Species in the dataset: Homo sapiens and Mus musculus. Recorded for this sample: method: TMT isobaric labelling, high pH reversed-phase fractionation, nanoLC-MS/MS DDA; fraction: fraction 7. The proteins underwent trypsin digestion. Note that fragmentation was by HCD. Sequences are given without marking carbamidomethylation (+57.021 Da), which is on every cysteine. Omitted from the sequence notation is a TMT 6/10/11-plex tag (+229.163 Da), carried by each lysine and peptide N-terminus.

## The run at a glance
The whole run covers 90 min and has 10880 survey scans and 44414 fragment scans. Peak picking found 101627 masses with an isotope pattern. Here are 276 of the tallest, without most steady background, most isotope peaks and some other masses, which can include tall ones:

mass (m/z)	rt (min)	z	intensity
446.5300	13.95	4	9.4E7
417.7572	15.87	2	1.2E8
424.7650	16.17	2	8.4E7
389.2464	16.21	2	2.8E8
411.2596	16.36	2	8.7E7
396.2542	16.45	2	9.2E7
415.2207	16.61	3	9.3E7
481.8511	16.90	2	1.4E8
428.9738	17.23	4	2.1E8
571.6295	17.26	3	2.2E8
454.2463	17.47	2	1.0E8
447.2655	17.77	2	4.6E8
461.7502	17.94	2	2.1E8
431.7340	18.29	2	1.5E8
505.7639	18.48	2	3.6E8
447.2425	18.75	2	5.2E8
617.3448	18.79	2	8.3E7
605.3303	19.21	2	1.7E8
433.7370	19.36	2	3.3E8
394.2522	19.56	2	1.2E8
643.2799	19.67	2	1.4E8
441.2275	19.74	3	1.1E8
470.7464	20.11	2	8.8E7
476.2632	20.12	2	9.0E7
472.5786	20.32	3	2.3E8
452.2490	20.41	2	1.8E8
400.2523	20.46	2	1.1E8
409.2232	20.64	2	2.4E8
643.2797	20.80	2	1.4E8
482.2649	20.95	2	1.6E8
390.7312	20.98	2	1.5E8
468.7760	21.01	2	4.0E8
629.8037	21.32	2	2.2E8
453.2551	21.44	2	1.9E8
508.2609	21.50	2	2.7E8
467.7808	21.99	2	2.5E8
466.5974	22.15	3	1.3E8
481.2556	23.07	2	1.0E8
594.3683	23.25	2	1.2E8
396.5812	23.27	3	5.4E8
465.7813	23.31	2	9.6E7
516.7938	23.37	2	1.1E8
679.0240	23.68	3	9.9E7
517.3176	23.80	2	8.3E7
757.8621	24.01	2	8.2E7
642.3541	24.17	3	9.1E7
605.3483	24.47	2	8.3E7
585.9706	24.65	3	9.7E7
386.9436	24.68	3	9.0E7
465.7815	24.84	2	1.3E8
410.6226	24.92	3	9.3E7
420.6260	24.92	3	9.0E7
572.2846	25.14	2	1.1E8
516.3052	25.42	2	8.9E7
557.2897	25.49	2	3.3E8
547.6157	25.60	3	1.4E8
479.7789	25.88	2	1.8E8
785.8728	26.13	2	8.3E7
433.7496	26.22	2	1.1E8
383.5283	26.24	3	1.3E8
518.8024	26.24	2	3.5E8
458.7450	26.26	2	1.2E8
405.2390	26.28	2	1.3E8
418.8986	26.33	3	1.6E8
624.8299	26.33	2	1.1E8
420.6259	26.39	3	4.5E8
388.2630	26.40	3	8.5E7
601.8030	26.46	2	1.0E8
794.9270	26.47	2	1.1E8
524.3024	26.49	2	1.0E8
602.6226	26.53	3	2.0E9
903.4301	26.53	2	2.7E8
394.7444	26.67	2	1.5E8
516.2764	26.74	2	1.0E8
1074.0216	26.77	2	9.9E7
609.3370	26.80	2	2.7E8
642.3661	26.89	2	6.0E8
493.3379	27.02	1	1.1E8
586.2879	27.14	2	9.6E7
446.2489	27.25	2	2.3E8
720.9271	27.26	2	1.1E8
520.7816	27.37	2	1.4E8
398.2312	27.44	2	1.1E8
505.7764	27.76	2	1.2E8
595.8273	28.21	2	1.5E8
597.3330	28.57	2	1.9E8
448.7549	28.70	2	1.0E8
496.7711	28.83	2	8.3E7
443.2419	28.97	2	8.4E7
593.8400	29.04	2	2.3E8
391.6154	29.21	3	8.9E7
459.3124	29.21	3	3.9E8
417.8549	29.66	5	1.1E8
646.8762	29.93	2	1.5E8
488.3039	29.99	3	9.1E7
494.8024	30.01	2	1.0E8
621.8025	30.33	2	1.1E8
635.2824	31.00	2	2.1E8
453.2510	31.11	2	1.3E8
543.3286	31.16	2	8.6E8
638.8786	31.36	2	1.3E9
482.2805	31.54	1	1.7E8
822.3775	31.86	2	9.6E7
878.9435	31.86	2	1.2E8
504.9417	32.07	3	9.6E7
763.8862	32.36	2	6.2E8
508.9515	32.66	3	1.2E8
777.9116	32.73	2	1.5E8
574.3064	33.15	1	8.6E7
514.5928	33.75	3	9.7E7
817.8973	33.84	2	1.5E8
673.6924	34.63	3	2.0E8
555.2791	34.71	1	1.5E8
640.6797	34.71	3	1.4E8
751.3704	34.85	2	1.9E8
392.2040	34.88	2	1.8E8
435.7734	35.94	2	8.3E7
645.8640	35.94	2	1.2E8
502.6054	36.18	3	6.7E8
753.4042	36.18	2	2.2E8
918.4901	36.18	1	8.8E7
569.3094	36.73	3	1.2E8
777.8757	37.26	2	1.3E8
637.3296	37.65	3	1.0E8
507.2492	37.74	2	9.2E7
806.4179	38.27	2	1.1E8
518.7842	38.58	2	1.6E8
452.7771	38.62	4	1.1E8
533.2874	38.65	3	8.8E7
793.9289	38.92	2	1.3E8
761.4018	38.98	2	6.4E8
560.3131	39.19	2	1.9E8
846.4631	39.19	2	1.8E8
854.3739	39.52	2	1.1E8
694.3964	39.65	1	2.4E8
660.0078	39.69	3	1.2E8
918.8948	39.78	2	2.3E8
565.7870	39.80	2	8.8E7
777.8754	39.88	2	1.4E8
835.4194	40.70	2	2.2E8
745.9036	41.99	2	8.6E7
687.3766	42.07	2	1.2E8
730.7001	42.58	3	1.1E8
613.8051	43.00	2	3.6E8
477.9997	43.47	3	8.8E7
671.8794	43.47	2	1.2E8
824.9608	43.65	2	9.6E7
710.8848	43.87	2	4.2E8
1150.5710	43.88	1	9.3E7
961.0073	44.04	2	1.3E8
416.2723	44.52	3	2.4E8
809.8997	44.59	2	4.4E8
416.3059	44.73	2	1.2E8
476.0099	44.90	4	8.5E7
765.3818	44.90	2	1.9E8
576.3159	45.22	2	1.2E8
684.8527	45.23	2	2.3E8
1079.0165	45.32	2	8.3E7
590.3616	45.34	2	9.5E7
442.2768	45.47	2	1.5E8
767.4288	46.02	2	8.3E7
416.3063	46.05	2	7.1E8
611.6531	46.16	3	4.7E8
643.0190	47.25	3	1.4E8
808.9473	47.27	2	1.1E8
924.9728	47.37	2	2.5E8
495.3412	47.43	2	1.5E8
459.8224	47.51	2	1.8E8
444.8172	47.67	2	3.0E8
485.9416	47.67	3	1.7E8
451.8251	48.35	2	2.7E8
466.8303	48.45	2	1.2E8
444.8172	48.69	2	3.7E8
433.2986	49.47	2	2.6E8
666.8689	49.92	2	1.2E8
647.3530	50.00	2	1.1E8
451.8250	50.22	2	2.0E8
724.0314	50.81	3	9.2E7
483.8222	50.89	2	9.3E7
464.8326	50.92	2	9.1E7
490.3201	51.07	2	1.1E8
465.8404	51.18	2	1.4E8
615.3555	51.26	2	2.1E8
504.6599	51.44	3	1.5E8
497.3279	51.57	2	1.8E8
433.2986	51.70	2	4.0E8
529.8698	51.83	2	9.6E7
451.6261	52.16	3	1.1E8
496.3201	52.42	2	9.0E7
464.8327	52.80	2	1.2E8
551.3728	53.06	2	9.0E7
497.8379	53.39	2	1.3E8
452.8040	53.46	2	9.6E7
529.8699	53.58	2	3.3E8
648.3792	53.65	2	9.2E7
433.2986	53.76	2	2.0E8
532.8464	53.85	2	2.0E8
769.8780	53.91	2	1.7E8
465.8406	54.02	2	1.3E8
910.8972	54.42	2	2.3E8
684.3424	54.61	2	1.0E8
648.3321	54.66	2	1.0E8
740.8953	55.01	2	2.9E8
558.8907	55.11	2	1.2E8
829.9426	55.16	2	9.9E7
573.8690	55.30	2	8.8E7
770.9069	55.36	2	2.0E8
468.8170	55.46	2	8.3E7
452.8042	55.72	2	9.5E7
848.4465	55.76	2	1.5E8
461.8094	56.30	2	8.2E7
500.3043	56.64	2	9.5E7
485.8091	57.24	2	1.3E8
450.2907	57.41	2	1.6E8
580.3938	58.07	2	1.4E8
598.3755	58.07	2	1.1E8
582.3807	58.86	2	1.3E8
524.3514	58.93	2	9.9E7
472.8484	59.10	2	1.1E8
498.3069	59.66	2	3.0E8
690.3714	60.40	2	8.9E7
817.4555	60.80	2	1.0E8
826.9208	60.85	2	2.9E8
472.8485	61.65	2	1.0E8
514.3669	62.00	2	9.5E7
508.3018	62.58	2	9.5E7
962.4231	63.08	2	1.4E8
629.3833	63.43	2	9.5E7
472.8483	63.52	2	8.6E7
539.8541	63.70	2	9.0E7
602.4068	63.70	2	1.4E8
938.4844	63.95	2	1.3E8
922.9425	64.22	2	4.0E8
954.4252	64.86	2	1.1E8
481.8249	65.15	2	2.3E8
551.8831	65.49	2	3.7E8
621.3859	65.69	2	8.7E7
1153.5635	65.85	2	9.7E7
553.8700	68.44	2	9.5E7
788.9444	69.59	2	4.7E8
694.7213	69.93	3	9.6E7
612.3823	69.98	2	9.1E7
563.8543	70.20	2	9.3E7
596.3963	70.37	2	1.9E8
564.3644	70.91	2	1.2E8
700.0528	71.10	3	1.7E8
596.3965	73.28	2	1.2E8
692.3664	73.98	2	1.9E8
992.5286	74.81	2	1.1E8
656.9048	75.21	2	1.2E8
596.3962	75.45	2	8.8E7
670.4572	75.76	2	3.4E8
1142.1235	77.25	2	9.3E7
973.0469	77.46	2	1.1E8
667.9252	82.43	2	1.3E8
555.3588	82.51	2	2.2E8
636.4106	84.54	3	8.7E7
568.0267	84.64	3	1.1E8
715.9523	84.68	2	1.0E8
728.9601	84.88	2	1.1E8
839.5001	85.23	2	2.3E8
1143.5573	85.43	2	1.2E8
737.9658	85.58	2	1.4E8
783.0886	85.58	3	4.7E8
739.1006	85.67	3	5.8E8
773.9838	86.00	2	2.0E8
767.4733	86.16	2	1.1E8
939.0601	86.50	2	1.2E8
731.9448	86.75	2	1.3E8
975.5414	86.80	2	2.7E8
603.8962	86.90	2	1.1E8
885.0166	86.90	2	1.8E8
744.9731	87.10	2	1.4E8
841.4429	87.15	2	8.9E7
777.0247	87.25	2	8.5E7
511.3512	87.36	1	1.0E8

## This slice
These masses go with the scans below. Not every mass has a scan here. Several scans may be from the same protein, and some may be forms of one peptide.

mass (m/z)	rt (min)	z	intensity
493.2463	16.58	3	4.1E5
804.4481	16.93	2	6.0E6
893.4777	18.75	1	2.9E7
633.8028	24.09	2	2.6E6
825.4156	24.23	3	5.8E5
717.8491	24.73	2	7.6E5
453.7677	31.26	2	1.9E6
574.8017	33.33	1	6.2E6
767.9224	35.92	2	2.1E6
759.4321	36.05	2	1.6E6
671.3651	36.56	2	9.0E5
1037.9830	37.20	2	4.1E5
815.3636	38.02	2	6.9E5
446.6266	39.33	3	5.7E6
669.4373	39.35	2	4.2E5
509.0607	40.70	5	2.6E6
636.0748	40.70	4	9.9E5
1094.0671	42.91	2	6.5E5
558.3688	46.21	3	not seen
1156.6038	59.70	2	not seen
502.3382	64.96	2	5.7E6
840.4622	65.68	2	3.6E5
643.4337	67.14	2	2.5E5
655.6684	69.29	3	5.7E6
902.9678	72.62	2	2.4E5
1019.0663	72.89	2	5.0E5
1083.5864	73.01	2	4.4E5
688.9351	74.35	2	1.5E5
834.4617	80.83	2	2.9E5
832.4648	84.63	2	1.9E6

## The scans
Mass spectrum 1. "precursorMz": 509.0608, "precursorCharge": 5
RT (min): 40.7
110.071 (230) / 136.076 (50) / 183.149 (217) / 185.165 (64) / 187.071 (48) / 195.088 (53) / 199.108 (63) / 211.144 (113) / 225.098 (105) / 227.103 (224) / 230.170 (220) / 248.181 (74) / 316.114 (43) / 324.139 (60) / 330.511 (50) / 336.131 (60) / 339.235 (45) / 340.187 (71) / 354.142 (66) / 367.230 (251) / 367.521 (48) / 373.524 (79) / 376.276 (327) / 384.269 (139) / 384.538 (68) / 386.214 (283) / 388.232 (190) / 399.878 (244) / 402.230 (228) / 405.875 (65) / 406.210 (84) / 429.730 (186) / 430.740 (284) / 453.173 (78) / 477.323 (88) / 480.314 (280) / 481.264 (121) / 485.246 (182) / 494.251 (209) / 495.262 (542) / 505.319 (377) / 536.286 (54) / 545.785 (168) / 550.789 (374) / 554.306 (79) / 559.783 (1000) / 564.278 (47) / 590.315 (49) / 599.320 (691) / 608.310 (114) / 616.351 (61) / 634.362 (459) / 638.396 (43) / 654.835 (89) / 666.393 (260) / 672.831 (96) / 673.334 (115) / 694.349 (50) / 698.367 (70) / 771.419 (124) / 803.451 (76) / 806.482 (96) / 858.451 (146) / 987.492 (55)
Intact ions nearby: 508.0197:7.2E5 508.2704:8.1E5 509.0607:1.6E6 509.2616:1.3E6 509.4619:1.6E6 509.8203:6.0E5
Peak labels: 110.071: imm. H | 183.149: int(PL-CO) | 187.071: int(GE) | 195.088: int(HG) | 199.108: int(EP-CO) | 211.144: int(PL) | 225.098: int(SH) | 227.103: int(EP) | 230.170: tag ion | 316.114: int(GEE) | 330.511: b6 3+ | 336.131: int(ESH-H2O) | 339.235: a1 | 340.187: int(EPL) | 354.142: int(ESH) | 367.230: b1 | 373.524: b7 3+ | 376.276: y1 | 386.214: y4 2+ | 399.878: y8 3+ | 402.230: b4 2+ | 405.875: b8 3+ | 406.210: b8 3+ iso1 | 429.730: y5 2+ | 430.740: b5 2+ | 453.173: int(HGEE) | 480.314: b2 | 485.246: y6-H2O 2+ | 494.251: y6 2+ | 495.262: b6 2+ | 505.319: y2 | 550.789: y7 2+ | 559.783: b7 2+ | 564.278: int(PLESH) | 590.315: y8-H2O 2+ | 599.320: y8 2+ | 608.310: b8 2+ | 616.351: y3-H2O | 634.362: y3 | 638.396: a3 | 654.835: y9-H2O 2+ | 666.393: b3 | 672.831: b9 2+ | 673.334: b9 2+ iso1 | 771.419: y4 | 803.451: b4 | 858.451: y5 | 987.492: y6
Matches:
1. HIWHGEEPEPLESHEEK - firm, 99%
From: Capping protein-inhibiting regulator of actin dynamics (Cracd, Q5PR69)

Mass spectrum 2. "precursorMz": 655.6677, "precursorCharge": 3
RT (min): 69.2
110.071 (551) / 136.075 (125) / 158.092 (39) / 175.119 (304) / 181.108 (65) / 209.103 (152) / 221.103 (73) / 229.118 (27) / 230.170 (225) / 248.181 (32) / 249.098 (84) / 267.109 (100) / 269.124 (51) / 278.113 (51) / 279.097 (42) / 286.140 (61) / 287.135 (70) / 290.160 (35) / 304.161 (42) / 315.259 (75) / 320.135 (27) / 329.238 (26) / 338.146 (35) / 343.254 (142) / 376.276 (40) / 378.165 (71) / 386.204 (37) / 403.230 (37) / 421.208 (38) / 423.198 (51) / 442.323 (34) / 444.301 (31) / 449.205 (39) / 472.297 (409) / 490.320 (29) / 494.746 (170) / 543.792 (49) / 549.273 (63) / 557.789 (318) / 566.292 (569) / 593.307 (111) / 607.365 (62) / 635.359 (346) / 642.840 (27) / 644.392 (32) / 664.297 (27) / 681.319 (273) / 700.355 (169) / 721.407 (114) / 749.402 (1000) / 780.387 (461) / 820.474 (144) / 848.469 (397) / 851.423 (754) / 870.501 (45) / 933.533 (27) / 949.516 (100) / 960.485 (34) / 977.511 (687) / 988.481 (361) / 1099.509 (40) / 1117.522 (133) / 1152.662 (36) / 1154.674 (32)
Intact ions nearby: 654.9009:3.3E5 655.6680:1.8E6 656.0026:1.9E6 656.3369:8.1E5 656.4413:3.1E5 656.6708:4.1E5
Peak labels: 110.071: imm. H | 136.075: imm. Y | 158.092: y1-NH3 | 175.119: y1 | 181.108: int(HA-CO) | 209.103: int(HA) | 229.118: int(VE) | 230.170: tag ion | 249.098: int(EH-H2O) | 267.109: int(EH) | 278.113: int(YN) | 279.097: int(DY) | 286.140: int(AVD) | 287.135: y2-NH3 | 304.161: y2 | 315.259: a1 | 320.135: int(EHA-H2O) | 338.146: int(EHA) | 343.254: b1 | 378.165: int(VDY) | 386.204: y3-NH3 | 403.230: y3 | 423.198: int(HAVD) | 444.301: a2 | 449.205: int(AVDY) | 472.297: b2 | 494.746: y8 2+ | 557.789: b7 2+ | 566.292: y4 | 593.307: b8 2+ | 607.365: a3 | 635.359: b3 | 642.840: b9 2+ | 664.297: y5-NH3 | 681.319: y5 | 700.355: b10 2+ | 721.407: a4 | 749.402: b4 | 780.387: y6 | 820.474: a5 | 848.469: b5 | 851.423: y7 | 949.516: a6 | 960.485: b6-NH3 | 977.511: b6 | 988.481: y8 | 1099.509: y9-H2O | 1117.522: y9
Matches:
1. IEYNVEHAVDYVER - firm, 99%
From: Syntaxin-1A (Stx1a, O35526)

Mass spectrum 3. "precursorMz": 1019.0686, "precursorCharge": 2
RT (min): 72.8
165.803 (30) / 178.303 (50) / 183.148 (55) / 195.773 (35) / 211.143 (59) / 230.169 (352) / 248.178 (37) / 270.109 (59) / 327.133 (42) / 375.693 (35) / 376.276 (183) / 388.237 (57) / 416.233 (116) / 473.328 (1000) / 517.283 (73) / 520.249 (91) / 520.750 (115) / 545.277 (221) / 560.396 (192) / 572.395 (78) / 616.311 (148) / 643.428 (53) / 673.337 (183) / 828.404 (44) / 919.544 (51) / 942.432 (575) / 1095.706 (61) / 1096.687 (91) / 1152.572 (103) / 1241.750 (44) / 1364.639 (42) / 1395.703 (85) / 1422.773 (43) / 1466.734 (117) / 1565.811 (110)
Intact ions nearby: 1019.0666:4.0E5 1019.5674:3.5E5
Peak labels: 183.148: int(PL-CO) | 211.143: int(PL) | 230.169: tag ion | 270.109: int(PGD) | 376.276: y1 | 388.237: a2 | 416.233: b2 | 473.328: y2 | 517.283: a3 | 545.277: b3 | 572.395: y3 | 616.311: b4 | 643.428: y4 | 673.337: b5 | 942.432: b8 | 1095.706: y8 | 1152.572: b10
Matches:
1. GEEAGPGDPLLEAVPK - firm, 99%
From: Hsp90 co-chaperone Cdc37 (Cdc37, Q61081)

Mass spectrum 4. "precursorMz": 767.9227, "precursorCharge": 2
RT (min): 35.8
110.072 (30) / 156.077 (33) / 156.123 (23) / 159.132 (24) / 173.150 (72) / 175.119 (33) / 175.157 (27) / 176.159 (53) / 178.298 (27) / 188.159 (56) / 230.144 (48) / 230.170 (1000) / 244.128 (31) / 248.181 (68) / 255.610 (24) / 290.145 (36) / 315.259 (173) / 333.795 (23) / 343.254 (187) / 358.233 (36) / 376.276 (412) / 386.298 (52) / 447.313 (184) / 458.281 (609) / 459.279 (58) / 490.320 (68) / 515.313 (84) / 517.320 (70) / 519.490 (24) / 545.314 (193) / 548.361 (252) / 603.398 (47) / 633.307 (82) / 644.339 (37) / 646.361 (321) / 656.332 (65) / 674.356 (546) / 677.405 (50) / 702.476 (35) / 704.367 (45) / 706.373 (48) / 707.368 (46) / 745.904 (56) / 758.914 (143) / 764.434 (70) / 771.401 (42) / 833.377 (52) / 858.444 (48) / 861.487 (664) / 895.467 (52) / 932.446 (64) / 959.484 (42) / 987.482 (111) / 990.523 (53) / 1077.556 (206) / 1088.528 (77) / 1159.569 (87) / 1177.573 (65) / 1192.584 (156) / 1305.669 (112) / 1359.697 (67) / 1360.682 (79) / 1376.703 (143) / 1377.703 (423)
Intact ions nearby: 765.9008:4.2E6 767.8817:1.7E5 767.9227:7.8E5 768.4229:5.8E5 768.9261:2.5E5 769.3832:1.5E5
Peak labels: 230.170: tag ion | 315.259: a1 | 343.254: b1 | 376.276: y1 | 447.313: y2 | 458.281: b2 | 517.320: a3 | 545.314: b3 | 548.361: y3 | 646.361: a4 | 674.356: b4 | 677.405: y4 | 758.914: p-H2O 2+ | 764.434: y5 | 771.401: b5 | 858.444: b6 | 861.487: y6 | 959.484: a7 | 987.482: b7 | 990.523: y7 | 1077.556: y8 | 1088.528: b8 | 1159.569: b9 | 1192.584: y9
Matches:
1. LDSEPSETAK - firm, 99%
From: Capping protein-inhibiting regulator of actin dynamics (Cracd, Q5PR69)

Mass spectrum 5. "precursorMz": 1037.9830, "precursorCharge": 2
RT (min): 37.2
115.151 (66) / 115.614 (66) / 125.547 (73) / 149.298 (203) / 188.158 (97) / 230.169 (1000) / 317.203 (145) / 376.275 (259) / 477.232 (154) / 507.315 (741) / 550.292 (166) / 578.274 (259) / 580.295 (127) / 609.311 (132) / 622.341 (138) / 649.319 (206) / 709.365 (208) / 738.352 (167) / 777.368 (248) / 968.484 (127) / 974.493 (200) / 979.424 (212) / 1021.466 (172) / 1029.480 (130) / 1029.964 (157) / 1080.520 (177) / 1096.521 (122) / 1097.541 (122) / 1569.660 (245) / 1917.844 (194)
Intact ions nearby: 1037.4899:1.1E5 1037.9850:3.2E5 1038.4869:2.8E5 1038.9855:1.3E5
Peak labels: 230.169: tag ion | 317.203: b1 | 376.275: y1 | 477.232: b2 | 507.315: y2 | 550.292: a3 | 578.274: b3 | 622.341: y3 | 649.319: b4 | 709.365: y4 | 777.368: b5 | 968.484: y7 | 979.424: b7 | 1029.480: p-NH3 2+ | 1096.521: y8
Matches:
1. SCTAQSDQGAMSDMK - firm, 99%
From: Reversion-inducing cysteine-rich protein with Kazal motifs (Reck, Q9Z0J1)

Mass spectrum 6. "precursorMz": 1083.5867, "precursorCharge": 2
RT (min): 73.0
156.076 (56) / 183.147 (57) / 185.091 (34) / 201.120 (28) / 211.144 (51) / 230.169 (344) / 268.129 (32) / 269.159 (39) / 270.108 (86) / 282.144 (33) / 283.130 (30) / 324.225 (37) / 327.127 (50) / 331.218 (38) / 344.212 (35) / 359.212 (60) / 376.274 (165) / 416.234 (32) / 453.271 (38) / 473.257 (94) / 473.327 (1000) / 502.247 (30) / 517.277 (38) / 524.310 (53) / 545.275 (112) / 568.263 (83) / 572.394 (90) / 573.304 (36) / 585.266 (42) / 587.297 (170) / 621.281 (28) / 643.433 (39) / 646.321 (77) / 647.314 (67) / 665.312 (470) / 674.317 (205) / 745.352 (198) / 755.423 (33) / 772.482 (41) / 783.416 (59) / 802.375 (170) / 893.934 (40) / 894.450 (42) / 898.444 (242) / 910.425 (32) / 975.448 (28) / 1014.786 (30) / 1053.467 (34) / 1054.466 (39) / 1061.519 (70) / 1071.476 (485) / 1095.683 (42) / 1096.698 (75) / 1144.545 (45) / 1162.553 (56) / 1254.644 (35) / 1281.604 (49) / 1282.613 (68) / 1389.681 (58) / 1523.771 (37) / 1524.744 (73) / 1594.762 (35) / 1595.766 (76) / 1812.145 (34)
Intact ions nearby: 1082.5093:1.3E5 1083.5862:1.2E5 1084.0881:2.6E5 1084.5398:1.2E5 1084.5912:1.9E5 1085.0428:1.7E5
Against scan 3, the neutral mass is about 129.04 Da heavier. Shared peaks include that scan's y1, y2, y3, y4 and y8. Shifted by that mass: that scan's b2 to 545.275 (b3 here), b3 to 674.317 (b4 here), b4 to 745.352 (b5 here), b5 to 802.375 (b6 here), b8 to 1071.476 (b9 here).
Peak labels: 183.147: int(PL-CO) | 211.144: int(PL) | 230.169: tag ion | 270.108: int(PGD) | 324.225: int(PLL) | 327.127: int(GPGD) | 331.218: a1 | 359.212: b1 | 376.274: y1 | 416.234: b2 | 453.271: int(PLLE) | 473.327: y2 | 517.277: a3 | 545.275: b3 | 572.394: y3 | 643.433: y4 | 646.321: a4 | 674.317: b4 | 745.352: b5 | 772.482: y5 | 802.375: b6 | 1053.467: b9-H2O | 1054.466: b9-H2O iso1 | 1071.476: b9 | 1095.683: y8 | 1281.604: b11 | 1282.613: b11 iso1 | 1594.762: b14
Matches:
1. EGEEAGPGDPLLEAVPK - firm, 99%
From: Hsp90 co-chaperone Cdc37 (Cdc37, Q61081)

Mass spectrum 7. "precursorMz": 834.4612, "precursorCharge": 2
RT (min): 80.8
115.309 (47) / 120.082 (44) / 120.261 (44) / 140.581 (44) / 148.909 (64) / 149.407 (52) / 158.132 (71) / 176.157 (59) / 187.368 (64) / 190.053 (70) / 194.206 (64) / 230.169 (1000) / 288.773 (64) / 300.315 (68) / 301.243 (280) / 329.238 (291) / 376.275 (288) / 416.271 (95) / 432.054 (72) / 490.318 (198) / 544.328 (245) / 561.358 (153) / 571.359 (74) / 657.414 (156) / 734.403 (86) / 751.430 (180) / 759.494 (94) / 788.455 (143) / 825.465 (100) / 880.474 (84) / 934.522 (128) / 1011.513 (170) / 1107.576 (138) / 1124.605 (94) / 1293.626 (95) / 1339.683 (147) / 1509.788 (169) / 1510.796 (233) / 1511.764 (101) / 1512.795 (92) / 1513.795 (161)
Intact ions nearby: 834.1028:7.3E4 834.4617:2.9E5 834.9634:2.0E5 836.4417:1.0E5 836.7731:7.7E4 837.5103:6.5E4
Peak labels: 230.169: tag ion | 301.243: a1 | 329.238: b1 | 376.275: y1 | 416.271: b2 | 490.318: y2 | 544.328: b3 | 561.358: y3 | 657.414: b4 | 734.403: y4-NH3 | 751.430: y4 | 788.455: b5 | 825.465: p-H2O 2+ | 880.474: y5 | 1011.513: y6 | 1107.576: b7 | 1124.605: y7 | 1339.683: y9
Matches:
1. VSQLMEW(+3.99)ANK - good, 90%
From: Dolichyl-diphosphooligosaccharide--protein glycosyltransferase subunit MAGT1 (Magt1, Q9CQY5)

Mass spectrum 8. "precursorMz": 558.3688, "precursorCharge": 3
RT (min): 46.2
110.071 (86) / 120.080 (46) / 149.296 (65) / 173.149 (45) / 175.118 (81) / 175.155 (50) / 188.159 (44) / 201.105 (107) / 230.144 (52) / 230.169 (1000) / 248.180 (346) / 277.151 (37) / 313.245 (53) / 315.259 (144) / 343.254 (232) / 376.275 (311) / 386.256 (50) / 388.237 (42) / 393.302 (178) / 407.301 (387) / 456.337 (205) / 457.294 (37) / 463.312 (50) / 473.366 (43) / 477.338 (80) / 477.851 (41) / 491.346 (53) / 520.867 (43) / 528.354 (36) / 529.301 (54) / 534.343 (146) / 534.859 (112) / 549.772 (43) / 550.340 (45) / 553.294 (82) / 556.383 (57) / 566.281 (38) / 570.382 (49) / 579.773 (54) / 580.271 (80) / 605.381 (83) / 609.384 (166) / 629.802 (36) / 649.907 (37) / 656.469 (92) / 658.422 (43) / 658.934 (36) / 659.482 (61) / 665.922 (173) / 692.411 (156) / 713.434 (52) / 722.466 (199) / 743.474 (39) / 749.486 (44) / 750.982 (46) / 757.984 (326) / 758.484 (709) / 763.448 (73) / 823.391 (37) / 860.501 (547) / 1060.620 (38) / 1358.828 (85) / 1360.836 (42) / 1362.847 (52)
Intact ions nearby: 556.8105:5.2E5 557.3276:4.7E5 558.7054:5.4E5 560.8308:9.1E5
Peak labels: 230.169: tag ion | 315.259: a1 | 343.254: b1 | 376.275: y1 | 407.301: b3 2+ | 456.337: b2 | 491.346: b5 2+ | 534.343: y3 | 534.859: b6 2+ | 570.382: b7 2+ | 605.381: y4 | 609.384: y8 2+ | 665.922: y9 2+ | 692.411: y5 | 763.448: y6 | 860.501: y7
Matches:
1. LLKPASAGTK - firm, 99%
From: ATPase family gene 2 protein homolog A (Afg2a, Q3UMC0)

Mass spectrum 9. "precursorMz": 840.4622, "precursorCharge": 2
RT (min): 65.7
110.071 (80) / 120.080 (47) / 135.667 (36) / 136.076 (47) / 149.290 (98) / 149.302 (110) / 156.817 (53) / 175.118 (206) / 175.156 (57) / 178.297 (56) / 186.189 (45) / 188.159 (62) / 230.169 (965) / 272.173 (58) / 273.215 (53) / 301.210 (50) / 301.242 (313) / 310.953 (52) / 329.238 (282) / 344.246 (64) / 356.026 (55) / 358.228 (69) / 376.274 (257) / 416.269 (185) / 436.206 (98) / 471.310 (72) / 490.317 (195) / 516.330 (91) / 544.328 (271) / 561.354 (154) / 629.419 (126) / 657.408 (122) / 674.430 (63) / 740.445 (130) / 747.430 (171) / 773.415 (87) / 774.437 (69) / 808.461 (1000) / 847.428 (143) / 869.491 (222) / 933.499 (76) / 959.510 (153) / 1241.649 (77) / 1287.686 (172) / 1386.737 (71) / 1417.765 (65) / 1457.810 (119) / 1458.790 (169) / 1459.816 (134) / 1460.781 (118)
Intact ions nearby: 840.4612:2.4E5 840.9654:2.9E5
Relative to scan 7, this peptide measures about 12.00 Da heavier. The peaks in common include that scan's b1, b2, b3, b4, y1, y2 and y3.
Peak labels: 230.169: tag ion | 301.242: a1 | 329.238: b1 | 376.274: y1 | 416.269: b2 | 490.317: y2 | 516.330: a3 | 544.328: b3 | 561.354: y3 | 629.419: a4 | 657.408: b4 | 740.445: b5-CH4SO | 747.430: y4 | 808.461: p-CH4SO 2+ | 869.491: b6-CH4SO | 959.510: y6-CH4SO | 1287.686: y9-CH4SO
Matches:
1. VSQLM(+15.99)EWANK - firm, 99%
From: Dolichyl-diphosphooligosaccharide--protein glycosyltransferase subunit MAGT1 (Magt1, Q9CQY5)

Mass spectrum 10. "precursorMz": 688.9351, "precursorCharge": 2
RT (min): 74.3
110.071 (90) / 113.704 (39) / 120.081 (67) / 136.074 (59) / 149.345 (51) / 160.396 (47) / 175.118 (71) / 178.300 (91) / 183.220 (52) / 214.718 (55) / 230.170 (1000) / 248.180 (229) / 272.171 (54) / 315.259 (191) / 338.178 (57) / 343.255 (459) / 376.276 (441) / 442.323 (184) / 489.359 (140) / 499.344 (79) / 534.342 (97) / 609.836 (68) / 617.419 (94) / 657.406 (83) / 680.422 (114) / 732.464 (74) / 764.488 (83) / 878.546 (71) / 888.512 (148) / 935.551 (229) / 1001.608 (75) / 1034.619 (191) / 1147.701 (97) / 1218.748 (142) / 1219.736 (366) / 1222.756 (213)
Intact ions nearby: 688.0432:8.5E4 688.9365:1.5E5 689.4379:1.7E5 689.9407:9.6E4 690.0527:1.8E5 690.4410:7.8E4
Peak labels: 120.081: imm. F | 230.170: tag ion | 315.259: a1 | 343.255: b1 | 376.276: y1 | 442.323: b2 | 489.359: y2 | 499.344: b3 | 617.419: y3 | 680.422: p-NH3 2+ | 764.488: y4 | 888.512: b6 | 935.551: y6 | 1001.608: b7 | 1034.619: y7
Matches:
1. LVGNFQLK - firm, 99%
From: Leucine-rich repeat-containing G-protein coupled receptor 4 (Lgr4, A2ARI4)

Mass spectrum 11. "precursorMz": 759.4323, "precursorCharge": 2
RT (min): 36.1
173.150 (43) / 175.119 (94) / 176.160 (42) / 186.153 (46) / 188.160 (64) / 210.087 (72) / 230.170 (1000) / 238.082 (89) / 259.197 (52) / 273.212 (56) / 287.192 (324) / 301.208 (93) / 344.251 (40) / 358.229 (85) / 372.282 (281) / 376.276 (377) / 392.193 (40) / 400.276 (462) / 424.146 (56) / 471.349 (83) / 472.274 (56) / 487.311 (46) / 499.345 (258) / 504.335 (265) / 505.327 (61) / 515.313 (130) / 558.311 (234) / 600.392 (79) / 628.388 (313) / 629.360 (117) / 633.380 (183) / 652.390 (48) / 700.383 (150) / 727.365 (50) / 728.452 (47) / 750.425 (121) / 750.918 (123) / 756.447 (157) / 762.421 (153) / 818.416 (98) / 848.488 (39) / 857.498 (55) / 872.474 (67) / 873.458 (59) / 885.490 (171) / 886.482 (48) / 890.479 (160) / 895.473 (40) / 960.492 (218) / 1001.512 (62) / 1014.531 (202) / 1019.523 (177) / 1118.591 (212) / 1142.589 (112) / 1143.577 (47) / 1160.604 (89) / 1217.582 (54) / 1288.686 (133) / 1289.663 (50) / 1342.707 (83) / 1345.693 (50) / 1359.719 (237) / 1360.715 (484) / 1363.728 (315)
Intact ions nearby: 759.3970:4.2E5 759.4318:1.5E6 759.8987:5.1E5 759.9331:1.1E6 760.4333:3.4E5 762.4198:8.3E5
Peak labels: 230.170: tag ion | 259.197: a1 | 287.192: b1 | 372.282: a2 | 376.276: y1 | 400.276: b2 | 471.349: a3 | 487.311: y2-NH3 | 499.345: b3 | 504.335: y2 | 600.392: a4 | 628.388: b4 | 633.380: y3 | 728.452: a5 | 750.425: p-H2O 2+ | 750.918: p-NH3 2+ | 756.447: b5 | 762.421: y4 | 857.498: a6 | 872.474: y5-H2O | 873.458: y5-NH3 | 885.490: b6 | 890.479: y5 | 1001.512: y6-H2O | 1014.531: b7 | 1019.523: y6 | 1118.591: y7 | 1142.589: b8
Matches:
1. GIVEQEEQK - firm, 99%
From: Splicing factor C9orf78 homolog (Q3TQI7)

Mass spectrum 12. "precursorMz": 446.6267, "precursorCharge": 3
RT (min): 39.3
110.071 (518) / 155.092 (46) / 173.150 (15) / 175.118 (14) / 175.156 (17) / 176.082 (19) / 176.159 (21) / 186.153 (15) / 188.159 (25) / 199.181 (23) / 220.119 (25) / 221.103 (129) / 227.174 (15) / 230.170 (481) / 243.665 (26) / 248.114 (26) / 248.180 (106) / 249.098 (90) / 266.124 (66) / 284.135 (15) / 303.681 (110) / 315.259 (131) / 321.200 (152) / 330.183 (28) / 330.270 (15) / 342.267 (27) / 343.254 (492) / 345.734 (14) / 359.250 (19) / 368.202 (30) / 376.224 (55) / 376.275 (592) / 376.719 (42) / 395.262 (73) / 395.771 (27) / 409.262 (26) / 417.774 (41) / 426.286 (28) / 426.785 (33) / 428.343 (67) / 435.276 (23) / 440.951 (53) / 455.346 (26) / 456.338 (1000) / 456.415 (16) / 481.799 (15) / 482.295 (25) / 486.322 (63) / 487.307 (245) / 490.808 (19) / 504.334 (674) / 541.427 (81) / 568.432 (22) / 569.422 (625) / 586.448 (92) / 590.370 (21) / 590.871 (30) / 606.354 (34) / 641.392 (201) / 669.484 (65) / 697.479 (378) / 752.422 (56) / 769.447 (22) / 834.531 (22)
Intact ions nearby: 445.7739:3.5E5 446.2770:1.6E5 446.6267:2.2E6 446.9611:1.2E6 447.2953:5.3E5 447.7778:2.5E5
Peak labels: 110.071: imm. H | 199.181: int(LI-CO) | 227.174: int(LI) | 230.170: tag ion | 266.124: int(QH) | 315.259: a1 | 321.200: y3 2+ | 343.254: b1 | 359.250: y1-NH3 | 376.275: y1 | 376.719: y4-NH3 2+ | 409.262: b5-NH3 2+ | 417.774: b5 2+ | 428.343: a2 | 440.951: p-NH3 3+ | 456.338: b2 | 481.799: b6 2+ | 486.322: y2-H2O | 487.307: y2-NH3 | 504.334: y2 | 541.427: a3 | 569.422: b3 | 641.392: y3 | 669.484: a4 | 697.479: b4 | 752.422: y4-NH3 | 769.447: y4 | 834.531: b5
Matches:
1. ILIQHQK - firm, 99%
From: BUB3-interacting and GLEBS motif-containing protein ZNF207 (Znf207, Q9JMD0)

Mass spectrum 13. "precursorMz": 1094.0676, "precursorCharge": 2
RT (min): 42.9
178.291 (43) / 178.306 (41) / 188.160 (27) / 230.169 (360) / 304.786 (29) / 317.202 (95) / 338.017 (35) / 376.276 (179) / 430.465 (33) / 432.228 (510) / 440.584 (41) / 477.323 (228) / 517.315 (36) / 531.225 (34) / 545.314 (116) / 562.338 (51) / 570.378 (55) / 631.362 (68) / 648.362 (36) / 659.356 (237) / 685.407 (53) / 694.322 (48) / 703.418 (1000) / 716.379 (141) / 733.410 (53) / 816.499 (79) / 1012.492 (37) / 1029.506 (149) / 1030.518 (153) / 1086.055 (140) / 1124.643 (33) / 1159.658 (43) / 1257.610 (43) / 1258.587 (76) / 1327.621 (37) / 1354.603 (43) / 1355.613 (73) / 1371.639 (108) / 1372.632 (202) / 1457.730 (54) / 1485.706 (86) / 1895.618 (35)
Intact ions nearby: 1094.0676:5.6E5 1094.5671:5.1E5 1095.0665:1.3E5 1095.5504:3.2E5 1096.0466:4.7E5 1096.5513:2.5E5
Peak labels: 230.169: tag ion | 317.202: b1 | 376.276: y1 | 432.228: b2 | 477.323: y2 | 517.315: a3 | 545.314: b3 | 631.362: a4 | 659.356: b4 | 685.407: y4-H2O | 703.418: y4 | 716.379: b5 | 816.499: y5 | 1029.506: b8 | 1030.518: b8 iso1 | 1354.603: b11-NH3 | 1371.639: b11
Matches:
1. SDLNGPTDNNNIPETK - firm, 99%
From: Amyloid-beta A4 precursor protein-binding family A member 2 (Apba2, P98084)

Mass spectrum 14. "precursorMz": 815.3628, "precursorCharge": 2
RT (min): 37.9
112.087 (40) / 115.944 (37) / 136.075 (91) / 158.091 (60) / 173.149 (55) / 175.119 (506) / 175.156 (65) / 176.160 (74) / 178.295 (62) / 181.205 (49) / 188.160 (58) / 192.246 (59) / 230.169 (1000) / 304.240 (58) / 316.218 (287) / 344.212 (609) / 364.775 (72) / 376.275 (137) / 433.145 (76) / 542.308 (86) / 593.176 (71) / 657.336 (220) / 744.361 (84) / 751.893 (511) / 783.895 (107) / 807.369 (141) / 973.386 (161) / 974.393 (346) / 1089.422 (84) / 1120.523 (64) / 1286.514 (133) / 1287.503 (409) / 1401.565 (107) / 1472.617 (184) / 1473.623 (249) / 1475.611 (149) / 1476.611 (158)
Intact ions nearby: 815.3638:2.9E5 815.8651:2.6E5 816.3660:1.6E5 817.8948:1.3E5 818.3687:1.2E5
Peak labels: 112.087: imm. R-NH3 | 136.075: imm. Y | 158.091: y1-NH3 | 175.119: y1 | 230.169: tag ion | 316.218: a1 | 344.212: b1 | 433.145: y3-NH3 | 542.308: b3 | 593.176: y4-NH3 | 657.336: b4 | 744.361: b5 | 973.386: y7 | 1286.514: y10
Matches:
1. NPTDSLYCCDR - firm, 99%
From: Reversion-inducing cysteine-rich protein with Kazal motifs (Reck, Q9Z0J1)

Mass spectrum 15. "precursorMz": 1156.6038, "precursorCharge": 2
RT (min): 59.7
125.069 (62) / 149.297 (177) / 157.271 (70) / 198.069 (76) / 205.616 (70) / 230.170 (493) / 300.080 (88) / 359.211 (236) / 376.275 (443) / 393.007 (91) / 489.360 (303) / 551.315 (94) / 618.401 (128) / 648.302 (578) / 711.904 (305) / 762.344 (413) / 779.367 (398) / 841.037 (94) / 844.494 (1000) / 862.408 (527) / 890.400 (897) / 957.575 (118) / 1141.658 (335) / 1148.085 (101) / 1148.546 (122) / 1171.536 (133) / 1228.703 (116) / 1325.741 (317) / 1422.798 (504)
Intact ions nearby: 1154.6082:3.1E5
Peak labels: 230.170: tag ion | 359.211: b1 | 376.275: y1 | 489.360: y2 | 618.401: y3 | 648.302: b4 | 711.904: y11 2+ | 762.344: b5 | 844.494: y5 | 862.408: a6 | 890.400: b6 | 957.575: y6 | 1141.658: y8 | 1148.085: p-NH3 2+ | 1171.536: b9 | 1228.703: y9 | 1325.741: y10 | 1422.798: y11
Matches:
1. ESSDNQPPSPSLPEELK - firm, 99%
From: Capping protein-inhibiting regulator of actin dynamics (Cracd, Q5PR69)

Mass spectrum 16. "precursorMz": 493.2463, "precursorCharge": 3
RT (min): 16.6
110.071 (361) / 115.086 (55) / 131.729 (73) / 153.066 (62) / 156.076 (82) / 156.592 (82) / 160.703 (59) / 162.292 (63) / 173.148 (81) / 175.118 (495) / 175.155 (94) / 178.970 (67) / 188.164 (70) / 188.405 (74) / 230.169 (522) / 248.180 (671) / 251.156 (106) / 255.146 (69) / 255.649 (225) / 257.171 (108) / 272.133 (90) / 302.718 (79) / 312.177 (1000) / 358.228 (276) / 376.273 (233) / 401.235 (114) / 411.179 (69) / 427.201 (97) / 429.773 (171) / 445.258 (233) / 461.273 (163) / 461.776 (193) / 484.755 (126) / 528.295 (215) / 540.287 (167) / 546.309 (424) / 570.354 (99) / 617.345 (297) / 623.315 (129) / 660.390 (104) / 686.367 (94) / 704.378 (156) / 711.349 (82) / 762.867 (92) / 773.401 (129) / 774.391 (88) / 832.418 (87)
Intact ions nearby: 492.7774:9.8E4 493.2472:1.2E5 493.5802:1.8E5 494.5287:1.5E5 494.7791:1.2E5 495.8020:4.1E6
Peak labels: 110.071: imm. H | 156.592: y2 2+ | 175.118: y1 | 230.169: tag ion | 312.177: y2 | 358.228: b1 | 427.201: y3 | 445.258: b2 | 528.295: b3-H2O | 540.287: y4 | 546.309: b3 | 617.345: b4 | 686.367: b5-H2O | 704.378: b5 | 773.401: b6-H2O | 774.391: b6-NH3
Matches:
1. QSTASSM(+15.99)LDHR - firm, 99%
From: Amyloid-beta A4 precursor protein-binding family A member 2 (Apba2, P98084)

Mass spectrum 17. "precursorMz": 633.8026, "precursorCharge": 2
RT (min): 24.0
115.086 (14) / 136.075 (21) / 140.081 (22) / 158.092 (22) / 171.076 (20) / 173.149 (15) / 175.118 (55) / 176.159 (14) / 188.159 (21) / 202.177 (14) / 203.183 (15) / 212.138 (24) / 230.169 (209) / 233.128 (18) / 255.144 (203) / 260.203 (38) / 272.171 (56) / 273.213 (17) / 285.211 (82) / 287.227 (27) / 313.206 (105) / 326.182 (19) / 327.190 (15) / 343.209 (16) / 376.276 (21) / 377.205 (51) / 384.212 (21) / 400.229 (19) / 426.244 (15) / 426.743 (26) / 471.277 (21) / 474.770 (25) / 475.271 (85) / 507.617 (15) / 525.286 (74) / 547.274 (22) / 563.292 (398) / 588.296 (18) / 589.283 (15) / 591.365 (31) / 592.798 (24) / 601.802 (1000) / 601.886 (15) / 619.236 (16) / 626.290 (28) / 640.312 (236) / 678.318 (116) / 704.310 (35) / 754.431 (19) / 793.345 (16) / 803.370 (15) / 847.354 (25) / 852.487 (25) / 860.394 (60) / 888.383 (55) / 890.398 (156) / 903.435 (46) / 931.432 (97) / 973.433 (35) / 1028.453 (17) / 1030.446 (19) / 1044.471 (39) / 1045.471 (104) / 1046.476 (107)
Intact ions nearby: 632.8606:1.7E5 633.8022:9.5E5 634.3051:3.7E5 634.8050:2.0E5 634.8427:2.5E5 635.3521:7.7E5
Peak labels: 136.075: imm. Y | 158.092: y1-NH3 | 175.118: y1 | 230.169: tag ion | 255.144: y2-NH3 | 272.171: y2 | 326.182: y3-NH3 | 343.209: y3 | 377.205: b1 | 400.229: y4 | 525.286: b3-CH4SO | 563.292: y5 | 589.283: b3 | 601.802: p-CH4SO 2+ | 619.236: int(PDDYGA) | 640.312: b4-CH4SO | 678.318: y6 | 704.310: b4 | 793.345: y7 | 803.370: b5-CH4SO | 860.394: b6-CH4SO | 890.398: y8 | 931.432: b7-CH4SO
Matches:
1. M(+15.99)PDDYGAPR - firm, 99%
From: rRNA-processing protein FCF1 homolog (Fcf1, Q9CTH6)

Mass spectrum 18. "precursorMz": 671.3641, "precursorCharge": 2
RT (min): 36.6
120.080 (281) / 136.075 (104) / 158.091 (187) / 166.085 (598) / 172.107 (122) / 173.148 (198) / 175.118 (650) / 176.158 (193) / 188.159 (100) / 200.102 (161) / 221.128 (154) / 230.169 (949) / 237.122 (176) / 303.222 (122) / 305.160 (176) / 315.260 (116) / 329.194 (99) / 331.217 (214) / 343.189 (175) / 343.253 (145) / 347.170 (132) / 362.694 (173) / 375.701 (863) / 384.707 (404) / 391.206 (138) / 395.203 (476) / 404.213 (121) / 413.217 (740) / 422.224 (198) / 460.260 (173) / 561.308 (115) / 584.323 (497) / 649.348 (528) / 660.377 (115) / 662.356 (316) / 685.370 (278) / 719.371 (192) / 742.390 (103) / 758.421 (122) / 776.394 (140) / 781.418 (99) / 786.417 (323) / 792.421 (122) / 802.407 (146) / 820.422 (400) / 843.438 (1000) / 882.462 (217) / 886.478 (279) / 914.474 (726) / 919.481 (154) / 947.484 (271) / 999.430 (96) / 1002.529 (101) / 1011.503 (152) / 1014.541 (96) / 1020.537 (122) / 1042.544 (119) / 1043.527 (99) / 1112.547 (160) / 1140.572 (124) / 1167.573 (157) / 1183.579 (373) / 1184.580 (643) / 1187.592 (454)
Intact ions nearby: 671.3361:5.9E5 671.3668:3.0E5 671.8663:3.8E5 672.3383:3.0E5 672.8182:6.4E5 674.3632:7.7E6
Peak labels: 120.080: imm. F | 158.091: y1-NH3 | 175.118: y1 | 230.169: tag ion | 303.222: a1 | 305.160: y2-NH3 | 331.217: b1 | 460.260: b2 | 561.308: b3 | 662.356: b4 | 719.371: b5 | 781.418: y7 | 792.421: a6 | 802.407: b6-H2O | 820.422: b6 | 882.462: y8 | 919.481: b7 | 1002.529: b8-H2O | 1011.503: y9 | 1020.537: b8
Matches:
1. TETTGTVTFR - firm, 99%
From: Tectonic-like complex member MKS1 (Mks1, Q5SW45)

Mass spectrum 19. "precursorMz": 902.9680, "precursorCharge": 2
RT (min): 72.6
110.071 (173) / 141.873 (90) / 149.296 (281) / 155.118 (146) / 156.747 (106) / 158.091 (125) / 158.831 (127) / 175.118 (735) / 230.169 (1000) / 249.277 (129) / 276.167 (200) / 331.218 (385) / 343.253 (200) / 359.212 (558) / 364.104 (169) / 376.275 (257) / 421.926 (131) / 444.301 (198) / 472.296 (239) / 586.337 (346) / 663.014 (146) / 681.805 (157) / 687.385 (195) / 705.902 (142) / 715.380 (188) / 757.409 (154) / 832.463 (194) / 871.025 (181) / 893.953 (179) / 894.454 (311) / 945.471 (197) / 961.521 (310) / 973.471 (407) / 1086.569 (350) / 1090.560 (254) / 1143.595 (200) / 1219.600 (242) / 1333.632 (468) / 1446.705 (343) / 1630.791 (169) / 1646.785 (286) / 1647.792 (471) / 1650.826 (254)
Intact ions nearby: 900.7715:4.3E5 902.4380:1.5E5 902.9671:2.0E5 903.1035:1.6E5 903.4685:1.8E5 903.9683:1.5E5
Peak labels: 158.091: y1-NH3 | 175.118: y1 | 230.169: tag ion | 331.218: a1 | 359.212: b1 | 444.301: a2 | 472.296: b2 | 586.337: b3 | 687.385: a4 | 715.380: b4 | 832.463: y7 | 893.953: p-H2O 2+ | 894.454: p-NH3 2+ | 945.471: a6 | 961.521: y8 | 973.471: b6 | 1086.569: b7 | 1090.560: y9 | 1219.600: y10 | 1333.632: y11 | 1446.705: y12 | 1630.791: b12
Matches:
1. EINEEELTGCILR - firm, 99%
From: ATPase family gene 2 protein homolog A (Afg2a, Q3UMC0)

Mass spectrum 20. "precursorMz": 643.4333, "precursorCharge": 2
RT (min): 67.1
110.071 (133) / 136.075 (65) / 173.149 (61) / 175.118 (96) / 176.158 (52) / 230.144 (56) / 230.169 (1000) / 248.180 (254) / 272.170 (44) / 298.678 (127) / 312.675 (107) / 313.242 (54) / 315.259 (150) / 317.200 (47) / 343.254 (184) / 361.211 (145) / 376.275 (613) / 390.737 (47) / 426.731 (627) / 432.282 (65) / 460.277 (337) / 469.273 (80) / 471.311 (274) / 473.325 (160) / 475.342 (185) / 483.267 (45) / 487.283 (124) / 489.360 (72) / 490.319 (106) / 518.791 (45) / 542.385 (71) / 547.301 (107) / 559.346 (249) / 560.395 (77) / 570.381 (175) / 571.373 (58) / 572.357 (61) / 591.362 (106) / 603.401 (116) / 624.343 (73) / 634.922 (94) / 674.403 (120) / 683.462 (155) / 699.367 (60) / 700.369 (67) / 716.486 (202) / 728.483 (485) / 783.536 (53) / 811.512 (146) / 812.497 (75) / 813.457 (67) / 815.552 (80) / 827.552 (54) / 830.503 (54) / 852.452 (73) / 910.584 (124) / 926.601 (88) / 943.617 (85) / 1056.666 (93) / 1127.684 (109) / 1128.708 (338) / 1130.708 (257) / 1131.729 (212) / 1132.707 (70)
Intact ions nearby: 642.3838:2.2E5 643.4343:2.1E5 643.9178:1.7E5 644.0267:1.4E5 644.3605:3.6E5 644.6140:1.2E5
Peak labels: 230.169: tag ion | 315.259: a1 | 343.254: b1 | 376.275: y1 | 469.273: int(QVLQ) | 471.311: b2 | 475.342: y2 | 542.385: a3 | 570.381: b3 | 603.401: y3 | 634.922: p-NH3 2+ | 683.462: b4 | 716.486: y4 | 811.512: b5 | 815.552: y5 | 910.584: b6 | 943.617: y6
Matches:
1. LQVLQVK - firm, 99%
From: ATPase family gene 2 protein homolog A (Afg2a, Q3UMC0)
Apparently also in the isolation window: MVVPAALK (2+), giving 460.277: b2 | 489.360: y2 | 559.346: b3 | 560.395: y3 | 728.483: y5 | 827.552: y6

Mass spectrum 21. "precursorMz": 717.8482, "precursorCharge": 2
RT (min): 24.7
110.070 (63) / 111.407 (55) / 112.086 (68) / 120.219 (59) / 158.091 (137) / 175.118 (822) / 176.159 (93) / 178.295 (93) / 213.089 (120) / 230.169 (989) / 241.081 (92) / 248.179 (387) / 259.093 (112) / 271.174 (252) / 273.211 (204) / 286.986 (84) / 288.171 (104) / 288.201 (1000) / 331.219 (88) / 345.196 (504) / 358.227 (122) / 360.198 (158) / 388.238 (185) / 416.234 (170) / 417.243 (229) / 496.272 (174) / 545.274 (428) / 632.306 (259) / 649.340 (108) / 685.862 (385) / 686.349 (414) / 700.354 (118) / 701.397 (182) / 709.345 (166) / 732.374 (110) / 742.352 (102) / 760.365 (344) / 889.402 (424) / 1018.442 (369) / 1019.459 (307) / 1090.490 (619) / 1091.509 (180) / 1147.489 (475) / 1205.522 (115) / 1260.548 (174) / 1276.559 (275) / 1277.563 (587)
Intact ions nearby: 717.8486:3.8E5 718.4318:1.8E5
Peak labels: 112.086: imm. R-NH3 | 158.091: y1-NH3 | 175.118: y1 | 230.169: tag ion | 241.081: int(EE-H2O) | 259.093: int(EE) | 271.174: y2-NH3 | 288.201: y2 | 345.196: b1 | 388.238: a2 | 416.234: b2 | 417.243: y3 | 545.274: b3 | 632.306: b4 | 742.352: b5-H2O | 760.365: b5 | 889.402: b6 | 1018.442: b7 | 1019.459: y8 | 1090.490: y9 | 1147.489: b8
Matches:
1. DAESQEEELR - firm, 99%
From: Capping protein-inhibiting regulator of actin dynamics (Cracd, Q5PR69)

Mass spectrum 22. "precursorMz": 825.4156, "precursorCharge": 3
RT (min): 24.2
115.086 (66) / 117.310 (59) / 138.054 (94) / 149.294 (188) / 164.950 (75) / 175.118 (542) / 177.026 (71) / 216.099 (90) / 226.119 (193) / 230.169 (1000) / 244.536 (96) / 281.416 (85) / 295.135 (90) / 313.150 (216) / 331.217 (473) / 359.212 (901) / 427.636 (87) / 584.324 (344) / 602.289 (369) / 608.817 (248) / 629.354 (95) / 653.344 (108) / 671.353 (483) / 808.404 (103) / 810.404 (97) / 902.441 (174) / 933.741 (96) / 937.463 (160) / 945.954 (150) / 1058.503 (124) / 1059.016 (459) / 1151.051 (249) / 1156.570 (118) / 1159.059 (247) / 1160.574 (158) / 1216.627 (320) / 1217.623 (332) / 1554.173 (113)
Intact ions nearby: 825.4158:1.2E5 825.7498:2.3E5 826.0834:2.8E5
Peak labels: 175.118: y1 | 216.099: int(QS) | 226.119: int(PQ) | 230.169: tag ion | 313.150: int(PQS) | 331.217: a1 | 359.212: b1 | 584.324: b3 | 602.289: y5 | 608.817: y8 2+ | 653.344: b4-H2O | 671.353: b4 | 810.404: y12 2+ | 902.441: y14 2+ | 945.954: y15 2+ | 1058.503: y17 2+ | 1216.627: y8 | 1217.623: y8 iso1
Matches:
1. EPQSPSSQSTPCKPTNDR - good, 90%
From: ATPase family gene 2 protein homolog A (Afg2a, Q3UMC0)

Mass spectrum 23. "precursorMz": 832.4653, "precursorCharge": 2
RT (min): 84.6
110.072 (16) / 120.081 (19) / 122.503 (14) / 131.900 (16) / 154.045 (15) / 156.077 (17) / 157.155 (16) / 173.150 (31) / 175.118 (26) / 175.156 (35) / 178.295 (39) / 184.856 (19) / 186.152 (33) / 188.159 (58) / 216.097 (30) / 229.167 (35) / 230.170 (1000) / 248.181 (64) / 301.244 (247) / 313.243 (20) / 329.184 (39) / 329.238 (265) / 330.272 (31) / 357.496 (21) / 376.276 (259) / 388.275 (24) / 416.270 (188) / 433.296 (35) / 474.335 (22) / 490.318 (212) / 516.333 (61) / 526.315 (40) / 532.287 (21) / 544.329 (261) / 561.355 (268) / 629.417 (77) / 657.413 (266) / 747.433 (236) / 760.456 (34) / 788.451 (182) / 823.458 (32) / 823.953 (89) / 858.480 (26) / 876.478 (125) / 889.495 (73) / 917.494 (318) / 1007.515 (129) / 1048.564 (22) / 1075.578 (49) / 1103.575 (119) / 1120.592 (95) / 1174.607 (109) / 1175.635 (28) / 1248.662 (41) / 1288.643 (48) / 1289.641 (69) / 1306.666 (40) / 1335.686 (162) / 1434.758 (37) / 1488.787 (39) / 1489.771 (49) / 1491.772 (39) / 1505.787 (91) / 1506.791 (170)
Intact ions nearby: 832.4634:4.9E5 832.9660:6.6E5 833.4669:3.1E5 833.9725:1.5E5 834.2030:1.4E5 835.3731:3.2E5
Compared with scan 7, this peptide measures about 3.99 Da lighter. The peaks in common include scan 7's b1, b2, b3, b4, b5, y1, y2 and y3. Moved by the same mass: scan 7's b7 to 1103.575, y4 to 747.433, y5 to 876.478, y6 to 1007.515, y7 to 1120.592.
Peak labels: 216.097: int(SQ) | 230.170: tag ion | 301.244: a1 | 329.184: int(SQL) | 329.238: b1 | 376.276: y1 | 388.275: a2 | 416.270: b2 | 490.318: y2 | 516.333: a3 | 526.315: b3-H2O | 544.329: b3 | 561.355: y3 | 629.417: a4 | 657.413: b4 | 747.433: y4 | 760.456: a5 | 788.451: b5 | 823.458: p-H2O 2+ | 823.953: p-NH3 2+ | 876.478: y5 | 889.495: a6 | 917.494: b6 | 1007.515: y6 | 1075.578: a7 | 1103.575: b7 | 1120.592: y7 | 1174.607: b8 | 1248.662: y8 | 1288.643: b9 | 1289.641: b9 iso1 | 1335.686: y9
Matches:
1. VSQLMEWANK - firm, 99%
From: Dolichyl-diphosphooligosaccharide--protein glycosyltransferase subunit MAGT1 (Magt1, Q9CQY5)

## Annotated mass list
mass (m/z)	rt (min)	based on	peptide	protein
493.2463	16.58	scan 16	QSTASSM(+15.99)LDHR	Apba2
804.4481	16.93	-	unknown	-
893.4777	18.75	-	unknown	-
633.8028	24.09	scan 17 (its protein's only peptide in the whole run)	M(+15.99)PDDYGAPR	Fcf1 (rests on one peptide)
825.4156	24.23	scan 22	EPQSPSSQSTPCKPTNDR	Afg2a
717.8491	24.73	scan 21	DAESQEEELR	Cracd
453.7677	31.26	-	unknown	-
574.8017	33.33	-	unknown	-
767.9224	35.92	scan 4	LDSEPSETAK	Cracd
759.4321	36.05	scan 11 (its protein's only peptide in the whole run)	GIVEQEEQK	Splicing factor C9orf78 homolog (Q3TQI7) (rests on one peptide)
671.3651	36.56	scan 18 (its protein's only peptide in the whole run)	TETTGTVTFR	Mks1 (rests on one peptide)
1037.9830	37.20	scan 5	SCTAQSDQGAMSDMK	Reck
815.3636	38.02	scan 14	NPTDSLYCCDR	Reck
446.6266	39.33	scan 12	ILIQHQK	Znf207
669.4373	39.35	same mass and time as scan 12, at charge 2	ILIQHQK	Znf207
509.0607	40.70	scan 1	HIWHGEEPEPLESHEEK	Cracd
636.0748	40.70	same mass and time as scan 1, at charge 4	HIWHGEEPEPLESHEEK	Cracd
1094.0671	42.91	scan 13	SDLNGPTDNNNIPETK	Apba2
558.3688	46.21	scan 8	LLKPASAGTK	Afg2a
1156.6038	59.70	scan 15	ESSDNQPPSPSLPEELK	Cracd
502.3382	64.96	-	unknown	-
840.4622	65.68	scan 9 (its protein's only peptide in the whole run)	VSQLM(+15.99)EWANK	Magt1 (rests on one peptide)
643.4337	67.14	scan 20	LQVLQVK	Afg2a
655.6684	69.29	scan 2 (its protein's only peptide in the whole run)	IEYNVEHAVDYVER	Stx1a (rests on one peptide)
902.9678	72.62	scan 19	EINEEELTGCILR	Afg2a
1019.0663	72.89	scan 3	GEEAGPGDPLLEAVPK	Cdc37
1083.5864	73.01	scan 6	EGEEAGPGDPLLEAVPK	Cdc37
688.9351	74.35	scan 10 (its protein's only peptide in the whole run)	LVGNFQLK	Lgr4 (rests on one peptide)
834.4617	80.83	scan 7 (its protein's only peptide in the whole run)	VSQLMEW(+3.99)ANK	Magt1 (rests on one peptide)
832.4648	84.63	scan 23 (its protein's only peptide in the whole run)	VSQLMEWANK	Magt1 (rests on one peptide)

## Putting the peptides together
- Scans 1, 4, 15 and 21: 4 peptides of Capping protein-inhibiting regulator of actin dynamics (Cracd, Q5PR69). These scans cover residues 205-221, 437-446 and 1058-1084 of its 1291 residues.
- Scans 3 and 6: 2 peptides of Hsp90 co-chaperone Cdc37 (Cdc37, Q61081). These scans cover residues 354-370 of its 379 residues.
- Scans 5 and 14: 2 peptides of Reversion-inducing cysteine-rich protein with Kazal motifs (Reck, Q9Z0J1). These scans cover residues 209-219 and 369-383 of its 971 residues.
- Scans 8, 19, 20 and 22: 4 peptides of ATPase family gene 2 protein homolog A (Afg2a, Q3UMC0). These scans cover residues 153-165, 189-195, 241-258 and 308-317 of its 893 residues.
- Scans 13 and 16: 2 peptides of Amyloid-beta A4 precursor protein-binding family A member 2 (Apba2, P98084). These scans cover residues 7-17 and 332-347 of its 750 residues.